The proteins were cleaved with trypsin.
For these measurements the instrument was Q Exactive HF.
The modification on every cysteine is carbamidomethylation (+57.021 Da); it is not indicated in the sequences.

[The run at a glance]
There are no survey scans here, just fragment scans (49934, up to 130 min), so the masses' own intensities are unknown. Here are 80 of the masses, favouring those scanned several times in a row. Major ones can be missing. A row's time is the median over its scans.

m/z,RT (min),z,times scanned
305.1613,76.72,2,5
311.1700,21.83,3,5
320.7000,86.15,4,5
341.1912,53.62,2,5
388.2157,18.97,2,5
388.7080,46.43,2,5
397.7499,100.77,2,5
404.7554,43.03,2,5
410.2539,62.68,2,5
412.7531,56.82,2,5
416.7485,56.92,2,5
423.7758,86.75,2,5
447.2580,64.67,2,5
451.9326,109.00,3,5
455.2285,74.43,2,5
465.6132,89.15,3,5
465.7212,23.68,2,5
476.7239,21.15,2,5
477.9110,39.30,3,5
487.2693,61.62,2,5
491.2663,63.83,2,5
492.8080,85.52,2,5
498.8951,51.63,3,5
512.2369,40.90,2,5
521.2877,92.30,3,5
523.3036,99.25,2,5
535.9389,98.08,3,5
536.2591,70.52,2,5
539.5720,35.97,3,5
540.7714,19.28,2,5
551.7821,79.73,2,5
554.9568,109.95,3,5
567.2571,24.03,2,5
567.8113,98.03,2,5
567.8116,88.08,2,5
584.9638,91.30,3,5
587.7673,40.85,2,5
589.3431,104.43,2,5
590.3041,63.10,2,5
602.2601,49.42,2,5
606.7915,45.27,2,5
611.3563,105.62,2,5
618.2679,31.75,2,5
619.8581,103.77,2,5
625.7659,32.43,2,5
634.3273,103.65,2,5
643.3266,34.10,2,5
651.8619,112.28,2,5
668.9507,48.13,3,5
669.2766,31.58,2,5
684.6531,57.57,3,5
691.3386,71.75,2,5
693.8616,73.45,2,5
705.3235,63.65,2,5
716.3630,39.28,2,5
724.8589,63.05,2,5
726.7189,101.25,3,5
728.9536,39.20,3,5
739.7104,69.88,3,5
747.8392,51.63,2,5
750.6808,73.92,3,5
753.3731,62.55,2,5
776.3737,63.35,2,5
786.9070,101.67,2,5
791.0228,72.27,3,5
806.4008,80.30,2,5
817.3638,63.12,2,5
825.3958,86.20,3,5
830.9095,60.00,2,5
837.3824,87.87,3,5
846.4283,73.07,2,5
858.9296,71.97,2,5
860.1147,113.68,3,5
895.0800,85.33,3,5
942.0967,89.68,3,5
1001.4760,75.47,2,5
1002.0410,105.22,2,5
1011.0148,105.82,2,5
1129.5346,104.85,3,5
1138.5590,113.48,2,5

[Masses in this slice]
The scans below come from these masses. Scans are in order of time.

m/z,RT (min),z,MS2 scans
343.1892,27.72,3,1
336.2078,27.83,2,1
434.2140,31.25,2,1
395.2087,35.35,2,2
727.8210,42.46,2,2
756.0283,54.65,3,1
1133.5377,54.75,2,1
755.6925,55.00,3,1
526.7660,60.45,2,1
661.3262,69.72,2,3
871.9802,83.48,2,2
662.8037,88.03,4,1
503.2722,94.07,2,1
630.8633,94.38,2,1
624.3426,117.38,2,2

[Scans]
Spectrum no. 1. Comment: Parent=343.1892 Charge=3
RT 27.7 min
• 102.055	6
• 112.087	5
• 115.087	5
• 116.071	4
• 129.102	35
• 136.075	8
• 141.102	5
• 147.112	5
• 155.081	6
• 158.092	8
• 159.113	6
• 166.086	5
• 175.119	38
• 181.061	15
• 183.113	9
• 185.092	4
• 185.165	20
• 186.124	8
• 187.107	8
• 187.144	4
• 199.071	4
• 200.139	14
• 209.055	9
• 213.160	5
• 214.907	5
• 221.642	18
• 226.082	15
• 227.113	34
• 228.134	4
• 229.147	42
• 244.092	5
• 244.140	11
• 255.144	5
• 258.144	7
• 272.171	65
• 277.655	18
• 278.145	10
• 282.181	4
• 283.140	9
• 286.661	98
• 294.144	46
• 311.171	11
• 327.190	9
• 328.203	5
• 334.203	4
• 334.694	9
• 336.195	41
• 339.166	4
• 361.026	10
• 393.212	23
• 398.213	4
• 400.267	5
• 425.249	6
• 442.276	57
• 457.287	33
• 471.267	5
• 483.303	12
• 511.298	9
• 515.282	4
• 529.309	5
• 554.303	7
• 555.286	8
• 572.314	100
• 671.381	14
Marked peaks: {"y_1": 175.12, "y_2": 272.17, "y_3": 400.27, "y_4": 457.29, "y_4^2": 229.15, "y_5": 572.31, "y_5^2": 286.66, "y_6": 671.38, "y_6^2": 336.20, "b_2": 244.09, "y_1-NH3": 158.09, "y_2-NH3": 255.14, "y_5-NH3": 555.29, "y_5-NH3^2": 278.15, "b_2-H2O": 226.08, "b_3-H2O": 339.17, "a_1": 102.06, "IV-CO internal": 185.17, "GK internal": 186.12, "NI-CO internal": 200.14, "IV internal": 213.16, "NI internal": 228.13, "imm. R-NH3": 112.09}
Proposed peptide: ENIVN(deam)GKPR
Certainty: almost certain, 99%

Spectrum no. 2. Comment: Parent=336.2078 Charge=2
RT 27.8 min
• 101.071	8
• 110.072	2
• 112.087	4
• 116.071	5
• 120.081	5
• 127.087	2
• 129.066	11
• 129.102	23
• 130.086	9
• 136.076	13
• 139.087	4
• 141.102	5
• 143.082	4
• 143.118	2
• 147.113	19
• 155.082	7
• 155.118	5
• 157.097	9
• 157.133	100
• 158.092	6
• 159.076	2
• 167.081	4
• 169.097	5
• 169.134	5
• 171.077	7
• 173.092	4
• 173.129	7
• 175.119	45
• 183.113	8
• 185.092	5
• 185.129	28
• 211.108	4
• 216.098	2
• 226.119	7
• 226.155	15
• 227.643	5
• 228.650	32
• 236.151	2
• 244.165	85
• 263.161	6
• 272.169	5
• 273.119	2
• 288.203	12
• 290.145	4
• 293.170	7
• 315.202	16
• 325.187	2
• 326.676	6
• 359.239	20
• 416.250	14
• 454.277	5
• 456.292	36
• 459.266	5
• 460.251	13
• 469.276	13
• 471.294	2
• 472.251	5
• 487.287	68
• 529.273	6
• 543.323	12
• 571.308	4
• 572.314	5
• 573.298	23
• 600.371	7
Marked peaks: {"y_1": 147.11, "y_2": 244.17, "y_3": 315.20, "y_4": 416.25, "y_5": 487.29, "y_6": 600.37, "b_2": 185.13, "y_1-H2O": 129.10, "y_1-NH3": 130.09, "y_2-H2O": 226.16, "y_5-H2O": 469.28, "a_2": 157.13, "AP-CO internal": 141.10, "AT-H2O internal": 155.08, "AP internal": 169.10, "AT internal": 173.09}
Proposed peptide: ALATAPK
Certainty: almost certain, 98%

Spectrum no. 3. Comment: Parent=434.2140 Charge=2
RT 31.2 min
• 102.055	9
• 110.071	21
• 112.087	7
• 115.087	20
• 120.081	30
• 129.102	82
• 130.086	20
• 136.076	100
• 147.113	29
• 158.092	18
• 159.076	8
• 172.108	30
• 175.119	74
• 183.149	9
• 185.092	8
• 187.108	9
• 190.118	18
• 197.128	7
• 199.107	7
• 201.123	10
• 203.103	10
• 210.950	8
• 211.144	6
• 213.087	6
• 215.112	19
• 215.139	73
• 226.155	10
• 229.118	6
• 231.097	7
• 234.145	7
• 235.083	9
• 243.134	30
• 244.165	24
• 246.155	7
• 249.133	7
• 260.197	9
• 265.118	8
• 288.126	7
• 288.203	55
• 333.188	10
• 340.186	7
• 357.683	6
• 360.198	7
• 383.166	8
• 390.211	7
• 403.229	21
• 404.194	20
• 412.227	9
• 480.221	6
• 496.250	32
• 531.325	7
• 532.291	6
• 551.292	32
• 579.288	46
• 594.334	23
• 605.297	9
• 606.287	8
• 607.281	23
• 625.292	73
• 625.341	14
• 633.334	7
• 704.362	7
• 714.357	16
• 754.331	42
Marked peaks: {"y_1": 175.12, "y_2": 246.16, "y_3": 333.19, "y_4": 496.25, "y_5": 625.29, "y_6": 754.33, "b_2": 243.13, "y_1-NH3": 158.09, "y_5-H2O": 607.28, "a_2": 215.14, "imm. E": 102.06, "imm. R-NH3": 112.09, "imm. Y": 136.08}
Proposed peptide: LEEYSAR
Certainty: almost certain, 99%

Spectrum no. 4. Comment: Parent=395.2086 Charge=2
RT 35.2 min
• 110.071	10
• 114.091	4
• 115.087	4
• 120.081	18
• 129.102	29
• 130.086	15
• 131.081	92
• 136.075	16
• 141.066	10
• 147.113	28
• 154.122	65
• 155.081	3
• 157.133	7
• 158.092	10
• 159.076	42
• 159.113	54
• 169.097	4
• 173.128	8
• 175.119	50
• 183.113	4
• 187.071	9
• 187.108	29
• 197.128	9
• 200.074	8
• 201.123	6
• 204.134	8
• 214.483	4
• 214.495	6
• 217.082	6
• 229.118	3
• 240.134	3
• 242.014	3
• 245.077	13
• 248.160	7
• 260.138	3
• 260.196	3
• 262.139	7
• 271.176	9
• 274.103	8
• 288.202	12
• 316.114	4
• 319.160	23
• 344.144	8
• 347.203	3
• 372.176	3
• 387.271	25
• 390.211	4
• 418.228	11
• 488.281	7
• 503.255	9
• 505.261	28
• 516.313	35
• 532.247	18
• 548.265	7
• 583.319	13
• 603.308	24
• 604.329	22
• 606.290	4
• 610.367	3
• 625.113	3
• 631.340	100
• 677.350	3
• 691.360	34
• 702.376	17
Marked peaks: {"y_1": 175.12, "y_2": 288.20, "y_3": 387.27, "y_4": 516.31, "y_5": 631.34, "y_6": 702.38, "b_2": 159.08, "b_3": 274.10, "y_1-NH3": 158.09, "y_2-NH3": 271.18, "b_2-H2O": 141.07, "a_2": 131.08, "ADE internal": 316.11, "DEV internal": 344.14}
Proposed peptide: SADEVLR
Certainty: highly likely, 95%

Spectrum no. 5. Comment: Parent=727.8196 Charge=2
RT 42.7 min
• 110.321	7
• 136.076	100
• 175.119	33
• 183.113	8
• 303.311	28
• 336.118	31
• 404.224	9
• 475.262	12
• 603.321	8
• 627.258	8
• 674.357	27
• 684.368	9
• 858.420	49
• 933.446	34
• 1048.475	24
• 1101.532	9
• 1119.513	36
Marked peaks: {"y_1": 175.12, "y_4": 404.22, "y_5": 475.26, "y_6": 603.32, "y_7": 674.36, "y_9": 933.45, "y_10": 1048.48, "y_11": 1119.51, "b_3": 336.12, "y_8-H2O": 858.42, "imm. Y": 136.08}
Proposed peptide: DGYADGW(ox)AQAGTAR
Certainty: more likely than not, 75%

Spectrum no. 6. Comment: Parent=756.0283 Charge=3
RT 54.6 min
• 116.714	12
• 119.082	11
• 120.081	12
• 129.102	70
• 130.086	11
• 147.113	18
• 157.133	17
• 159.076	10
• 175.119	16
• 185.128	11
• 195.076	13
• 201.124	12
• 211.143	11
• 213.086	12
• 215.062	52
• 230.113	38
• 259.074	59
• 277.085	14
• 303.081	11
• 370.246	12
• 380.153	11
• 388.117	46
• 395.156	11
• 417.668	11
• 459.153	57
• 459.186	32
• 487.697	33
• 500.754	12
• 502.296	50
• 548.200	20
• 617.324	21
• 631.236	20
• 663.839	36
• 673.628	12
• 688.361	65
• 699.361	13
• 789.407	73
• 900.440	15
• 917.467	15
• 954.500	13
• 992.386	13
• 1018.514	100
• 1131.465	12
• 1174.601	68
Marked peaks: {"y_1": 147.11, "y_4": 502.30, "y_5": 617.32, "y_6": 688.36, "y_7": 789.41, "y_8": 917.47, "y_9": 1018.51, "y_11": 1174.60, "b_2": 277.09, "b_5": 548.20, "y_1-H2O": 129.10, "y_1-NH3": 130.09, "y_3-H2O": 370.25, "y_8-NH3": 900.44, "y_9-H2O^2": 500.75, "b_2-CH4SO": 213.09, "b_2-H2O": 259.07, "b_3-H2O": 388.12, "b_4-H2O": 459.15, "b_6-H2O": 631.24, "b_12-NH3": 1131.47, "GT internal": 159.08, "VT internal": 201.12, "TQ internal": 230.11}
Proposed peptide: EM(ox)EAATQGTGVGVTQTADNQLK with an M+1 precursor
Certainty: almost certain, 99%

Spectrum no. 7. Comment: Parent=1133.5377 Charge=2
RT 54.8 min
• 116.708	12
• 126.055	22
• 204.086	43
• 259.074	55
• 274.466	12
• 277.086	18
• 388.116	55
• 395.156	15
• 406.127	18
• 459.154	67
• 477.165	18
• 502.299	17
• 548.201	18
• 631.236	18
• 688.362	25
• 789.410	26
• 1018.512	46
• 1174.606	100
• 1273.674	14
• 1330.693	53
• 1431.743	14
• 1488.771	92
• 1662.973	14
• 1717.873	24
Marked peaks: {"y_4": 502.30, "y_6": 688.36, "y_7": 789.41, "y_9": 1018.51, "y_11": 1174.61, "y_12": 1273.67, "y_13": 1330.69, "y_14": 1431.74, "y_15": 1488.77, "y_17": 1717.87, "b_2": 277.09, "b_3": 406.13, "b_4": 477.17, "b_5": 548.20, "b_2-H2O": 259.07, "b_3-H2O": 388.12, "b_4-H2O": 459.15, "b_6-H2O": 631.24}
Proposed peptide: EM(ox)EAATQGTGVGVTQTADNQLK with an M+1 precursor
Certainty: almost certain, 99%

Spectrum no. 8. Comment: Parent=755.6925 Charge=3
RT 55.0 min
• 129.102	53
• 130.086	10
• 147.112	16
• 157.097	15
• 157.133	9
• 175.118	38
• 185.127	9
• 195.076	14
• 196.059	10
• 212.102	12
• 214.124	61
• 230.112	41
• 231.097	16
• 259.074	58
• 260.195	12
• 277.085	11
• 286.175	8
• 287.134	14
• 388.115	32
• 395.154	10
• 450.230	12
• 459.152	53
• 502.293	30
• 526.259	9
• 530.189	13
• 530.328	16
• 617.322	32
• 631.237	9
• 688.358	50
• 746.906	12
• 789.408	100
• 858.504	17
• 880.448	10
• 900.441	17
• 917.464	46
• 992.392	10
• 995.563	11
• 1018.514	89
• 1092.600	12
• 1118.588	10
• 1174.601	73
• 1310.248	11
Marked peaks: {"y_1": 147.11, "y_2": 260.20, "y_4": 502.29, "y_5": 617.32, "y_6": 688.36, "y_7": 789.41, "y_8": 917.46, "y_9": 1018.51, "y_11": 1174.60, "b_2": 277.09, "b_10": 992.39, "y_1-H2O": 129.10, "y_1-NH3": 130.09, "y_8-NH3": 900.44, "y_8-H2O^2": 450.23, "b_2-H2O": 259.07, "b_3-H2O": 388.12, "b_4-H2O": 459.15, "b_5-H2O": 530.19, "b_6-H2O": 631.24, "GV internal": 157.10, "TQ-H2O internal": 212.10, "TQ internal": 230.11, "TQG internal": 287.13}
Proposed peptide: EM(ox)EAATQGTGVGVTQTADNQLK
Certainty: almost certain, 99%

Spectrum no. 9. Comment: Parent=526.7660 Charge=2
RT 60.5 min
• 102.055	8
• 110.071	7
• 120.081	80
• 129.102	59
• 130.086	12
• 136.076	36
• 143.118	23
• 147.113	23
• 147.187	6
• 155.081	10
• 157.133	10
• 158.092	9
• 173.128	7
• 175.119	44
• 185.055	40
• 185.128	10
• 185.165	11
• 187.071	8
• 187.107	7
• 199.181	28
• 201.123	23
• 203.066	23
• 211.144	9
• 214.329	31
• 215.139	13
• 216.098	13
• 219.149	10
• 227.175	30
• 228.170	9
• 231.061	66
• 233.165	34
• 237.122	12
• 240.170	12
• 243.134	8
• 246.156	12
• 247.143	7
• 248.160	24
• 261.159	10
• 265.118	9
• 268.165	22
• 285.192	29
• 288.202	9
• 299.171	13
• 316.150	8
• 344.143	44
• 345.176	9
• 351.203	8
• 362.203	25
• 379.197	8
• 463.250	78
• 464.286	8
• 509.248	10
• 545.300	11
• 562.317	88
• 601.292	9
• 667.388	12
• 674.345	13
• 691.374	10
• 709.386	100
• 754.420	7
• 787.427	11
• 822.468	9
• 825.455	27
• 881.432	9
Marked peaks: {"y_1": 147.11, "y_2": 248.16, "y_3": 362.20, "y_4": 463.25, "y_5": 562.32, "y_6": 709.39, "y_7": 822.47, "b_2": 231.06, "b_3": 344.14, "y_1-H2O": 129.10, "y_1-NH3": 130.09, "y_3-NH3": 345.18, "y_6-H2O": 691.37, "a_2": 203.07, "a_3": 316.15, "VT-CO internal": 173.13, "VT internal": 201.12, "TN internal": 216.10, "FV-CO internal": 219.15, "LF-CO internal": 233.17, "FV internal": 247.14, "LF internal": 261.16, "imm. F": 120.08}
Proposed peptide: DDLFVTNTK
Certainty: almost certain, 99%

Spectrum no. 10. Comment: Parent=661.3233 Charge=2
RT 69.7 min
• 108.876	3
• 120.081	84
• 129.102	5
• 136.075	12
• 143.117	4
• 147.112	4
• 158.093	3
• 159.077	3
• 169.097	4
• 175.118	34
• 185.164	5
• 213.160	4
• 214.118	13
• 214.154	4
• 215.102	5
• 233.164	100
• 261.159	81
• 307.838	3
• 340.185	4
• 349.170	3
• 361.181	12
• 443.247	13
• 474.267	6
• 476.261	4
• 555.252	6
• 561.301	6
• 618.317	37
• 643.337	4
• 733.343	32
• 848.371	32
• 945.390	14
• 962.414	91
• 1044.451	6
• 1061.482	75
Marked peaks: {"y_1": 175.12, "y_3": 361.18, "y_5": 561.30, "y_6": 618.32, "y_7": 733.34, "y_9": 962.41, "y_10": 1061.48, "b_2": 261.16, "b_4": 474.27, "b_8": 848.37, "y_1-NH3": 158.09, "y_9-NH3": 945.39, "y_10-NH3": 1044.45, "a_2": 233.16, "LV-CO internal": 185.16, "LV internal": 213.16, "VN internal": 214.12, "imm. F": 120.08}
Proposed peptide: FLVNDDGSLGER
Certainty: almost certain, 99%

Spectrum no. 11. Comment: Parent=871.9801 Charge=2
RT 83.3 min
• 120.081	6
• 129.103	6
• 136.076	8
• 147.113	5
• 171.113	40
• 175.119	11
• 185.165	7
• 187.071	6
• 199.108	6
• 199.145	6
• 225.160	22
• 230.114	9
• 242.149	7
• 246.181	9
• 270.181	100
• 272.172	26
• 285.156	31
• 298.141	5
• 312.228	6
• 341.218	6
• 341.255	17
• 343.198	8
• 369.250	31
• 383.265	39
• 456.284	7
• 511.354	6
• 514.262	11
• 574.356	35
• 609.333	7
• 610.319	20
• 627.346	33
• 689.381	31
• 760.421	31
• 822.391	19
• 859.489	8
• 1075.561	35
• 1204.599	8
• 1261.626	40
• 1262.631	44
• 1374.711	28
Marked peaks: {"y_1": 147.11, "y_2": 246.18, "y_6": 574.36, "y_7": 689.38, "y_8": 760.42, "y_9": 859.49, "y_11": 1075.56, "y_12": 1204.60, "y_13": 1261.63, "y_14": 1374.71, "b_2": 171.11, "b_3": 270.18, "b_4": 369.25, "y_1-H2O": 129.10, "a_4": 341.26, "GE internal": 187.07, "VV internal": 199.15, "GTA internal": 230.11, "VVL internal": 312.23, "AVVL internal": 383.27, "y_13 isotope": 1262.63}
Proposed peptide: VAVVLGESEVAN(deam)GTAVVK
Certainty: almost certain, 99%

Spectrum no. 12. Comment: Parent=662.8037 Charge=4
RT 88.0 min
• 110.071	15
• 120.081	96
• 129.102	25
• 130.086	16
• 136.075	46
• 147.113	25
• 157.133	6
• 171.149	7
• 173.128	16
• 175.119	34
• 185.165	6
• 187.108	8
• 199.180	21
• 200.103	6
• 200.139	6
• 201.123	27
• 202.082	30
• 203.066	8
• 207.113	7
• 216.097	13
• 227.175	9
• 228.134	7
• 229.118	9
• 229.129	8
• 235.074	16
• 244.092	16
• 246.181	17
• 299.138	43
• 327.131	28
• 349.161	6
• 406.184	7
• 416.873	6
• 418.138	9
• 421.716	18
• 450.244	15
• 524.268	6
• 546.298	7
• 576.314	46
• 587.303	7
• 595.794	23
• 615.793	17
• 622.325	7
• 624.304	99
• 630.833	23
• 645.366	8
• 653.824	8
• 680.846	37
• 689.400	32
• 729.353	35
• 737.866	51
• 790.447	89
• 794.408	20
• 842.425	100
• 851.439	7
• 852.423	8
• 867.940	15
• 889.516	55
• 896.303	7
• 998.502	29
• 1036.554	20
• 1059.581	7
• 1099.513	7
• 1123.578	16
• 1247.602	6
Marked peaks: {"y_1": 175.12, "y_4": 450.24, "y_5": 587.30, "y_8": 842.43, "y_8^2": 421.72, "y_11^2": 595.79, "y_12": 1247.60, "y_12^2": 624.30, "y_13^2": 680.85, "y_14^2": 737.87, "y_15^2": 794.41, "y_16^2": 867.94, "y_12-NH3^2": 615.79, "y_14-NH3^2": 729.35, "b_8-H2O": 896.30, "LN-CO internal": 200.14, "TN internal": 216.10, "LN internal": 228.13, "NE internal": 244.09, "PNH internal": 349.16, "GPNH internal": 406.18, "imm. H": 110.07, "imm. F": 120.08, "imm. Y": 136.08}
Proposed peptide: SGTNEDYM(ox)FLNLGPNHPSAHGAFR
Certainty: highly likely, 90%

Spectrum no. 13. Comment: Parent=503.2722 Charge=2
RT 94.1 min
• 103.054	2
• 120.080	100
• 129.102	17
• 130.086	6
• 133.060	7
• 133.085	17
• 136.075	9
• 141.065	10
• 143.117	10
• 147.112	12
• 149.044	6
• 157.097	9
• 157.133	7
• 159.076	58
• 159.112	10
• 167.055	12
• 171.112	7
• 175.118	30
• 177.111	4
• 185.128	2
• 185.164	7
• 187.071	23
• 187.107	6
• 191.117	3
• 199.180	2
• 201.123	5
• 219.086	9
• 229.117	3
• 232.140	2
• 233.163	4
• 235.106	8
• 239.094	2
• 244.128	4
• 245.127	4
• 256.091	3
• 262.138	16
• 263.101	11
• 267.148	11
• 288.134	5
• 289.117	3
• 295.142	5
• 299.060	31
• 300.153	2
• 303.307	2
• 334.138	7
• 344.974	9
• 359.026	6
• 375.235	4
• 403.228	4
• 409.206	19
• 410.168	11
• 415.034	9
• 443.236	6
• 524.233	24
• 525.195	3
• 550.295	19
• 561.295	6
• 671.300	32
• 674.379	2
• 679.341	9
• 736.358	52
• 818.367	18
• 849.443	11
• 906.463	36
Marked peaks: {"y_1": 175.12, "y_3": 403.23, "y_4": 550.30, "y_5": 679.34, "y_6": 736.36, "y_7": 849.44, "y_8": 906.46, "b_2": 157.10, "a_2": 129.10, "LGE internal": 300.15, "GEF internal": 334.14, "imm. F": 120.08}
Proposed peptide: VGLGEFLN(deam)R
Certainty: almost certain, 98%

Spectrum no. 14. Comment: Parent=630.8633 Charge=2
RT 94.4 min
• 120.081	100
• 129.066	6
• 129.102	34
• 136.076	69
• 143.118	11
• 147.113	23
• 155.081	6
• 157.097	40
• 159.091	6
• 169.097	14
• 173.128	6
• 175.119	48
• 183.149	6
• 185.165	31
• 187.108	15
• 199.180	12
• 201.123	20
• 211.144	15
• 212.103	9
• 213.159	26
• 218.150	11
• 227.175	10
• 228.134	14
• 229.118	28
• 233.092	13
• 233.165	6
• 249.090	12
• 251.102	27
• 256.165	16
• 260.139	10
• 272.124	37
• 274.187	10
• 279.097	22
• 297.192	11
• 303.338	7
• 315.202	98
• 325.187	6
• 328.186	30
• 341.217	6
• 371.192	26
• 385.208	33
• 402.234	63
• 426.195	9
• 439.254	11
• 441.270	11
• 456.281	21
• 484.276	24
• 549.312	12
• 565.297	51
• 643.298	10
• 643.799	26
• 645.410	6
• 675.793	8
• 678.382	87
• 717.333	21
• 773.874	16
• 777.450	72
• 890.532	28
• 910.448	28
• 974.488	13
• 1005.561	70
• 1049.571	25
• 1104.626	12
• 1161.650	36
Marked peaks: {"y_1": 147.11, "y_2": 218.15, "y_3": 315.20, "y_4": 402.23, "y_5": 565.30, "y_6": 678.38, "y_7": 777.45, "y_8": 890.53, "y_9": 1005.56, "y_10": 1104.63, "y_11": 1161.65, "b_2": 157.10, "b_3": 256.17, "b_4": 371.19, "b_5": 484.28, "y_2-NH3": 201.12, "y_3-H2O": 297.19, "y_4-NH3": 385.21, "a_2": 129.10, "a_5": 456.28, "PA internal": 169.10, "LV-CO internal": 185.17, "LV internal": 213.16, "DL internal": 229.12, "YS-H2O internal": 233.09, "YS internal": 251.10, "GVD internal": 272.12, "VDL internal": 328.19, "DLVI internal": 441.27, "imm. Y": 136.08}
Proposed peptide: VGVDLVIYSPAK
Certainty: almost certain, 99%

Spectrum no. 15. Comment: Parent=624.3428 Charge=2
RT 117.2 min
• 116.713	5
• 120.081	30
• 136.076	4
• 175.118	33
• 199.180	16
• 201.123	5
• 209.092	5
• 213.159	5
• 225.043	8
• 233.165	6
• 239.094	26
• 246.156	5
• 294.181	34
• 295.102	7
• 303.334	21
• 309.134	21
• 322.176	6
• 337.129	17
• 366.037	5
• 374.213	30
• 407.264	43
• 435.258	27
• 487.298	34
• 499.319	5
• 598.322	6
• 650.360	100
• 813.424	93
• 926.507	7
Marked peaks: {"y_1": 175.12, "y_2": 246.16, "y_4": 374.21, "y_5": 487.30, "y_6": 650.36, "y_7": 813.42, "y_8": 926.51, "b_2": 209.09, "b_3": 322.18, "b_4": 435.26, "b_5": 598.32, "a_3": 294.18, "a_4": 407.26, "imm. Y": 136.08}
Proposed peptide: (pyro)-QPLLYYLGAAR
Certainty: almost certain, 99%

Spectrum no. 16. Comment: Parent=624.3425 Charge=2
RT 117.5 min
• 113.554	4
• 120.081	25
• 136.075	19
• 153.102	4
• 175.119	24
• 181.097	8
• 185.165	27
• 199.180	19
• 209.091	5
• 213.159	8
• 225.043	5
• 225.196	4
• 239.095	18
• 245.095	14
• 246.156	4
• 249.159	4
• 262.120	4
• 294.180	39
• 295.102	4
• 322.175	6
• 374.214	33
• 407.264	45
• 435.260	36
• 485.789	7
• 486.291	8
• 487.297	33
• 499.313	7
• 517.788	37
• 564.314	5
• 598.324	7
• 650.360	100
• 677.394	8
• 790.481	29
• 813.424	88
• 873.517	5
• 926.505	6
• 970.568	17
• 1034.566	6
Same precursor as scan 15 and at about the same time. Recurring here: that scan's b_5, y_1, y_2, y_4, y_5, y_6, y_7 and y_8.
Marked peaks: {"y_1": 175.12, "y_2": 246.16, "y_4": 374.21, "y_5": 487.30, "y_6": 650.36, "y_7": 813.42, "y_8": 926.51, "b_2": 209.09, "b_3": 322.18, "b_4": 435.26, "b_5": 598.32, "a_2": 181.10, "a_3": 294.18, "a_4": 407.26, "imm. Y": 136.08}
Proposed peptide: (pyro)-QPLLYYLGAAR
Certainty: almost certain, 99%

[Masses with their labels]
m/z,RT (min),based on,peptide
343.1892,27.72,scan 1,ENIVN(deam)GKPR
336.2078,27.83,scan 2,ALATAPK
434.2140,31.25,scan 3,LEEYSAR
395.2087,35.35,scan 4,SADEVLR
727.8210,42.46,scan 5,DGYADGW(ox)AQAGTAR (uncertain)
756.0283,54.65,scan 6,EM(ox)EAATQGTGVGVTQTADNQLK with an M+1 precursor
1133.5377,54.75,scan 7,EM(ox)EAATQGTGVGVTQTADNQLK with an M+1 precursor
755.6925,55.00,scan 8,EM(ox)EAATQGTGVGVTQTADNQLK
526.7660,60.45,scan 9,DDLFVTNTK
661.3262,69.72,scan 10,FLVNDDGSLGER
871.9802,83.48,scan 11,VAVVLGESEVAN(deam)GTAVVK
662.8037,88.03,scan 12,SGTNEDYM(ox)FLNLGPNHPSAHGAFR
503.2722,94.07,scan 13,VGLGEFLN(deam)R
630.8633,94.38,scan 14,VGVDLVIYSPAK
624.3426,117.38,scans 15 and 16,(pyro)-QPLLYYLGAAR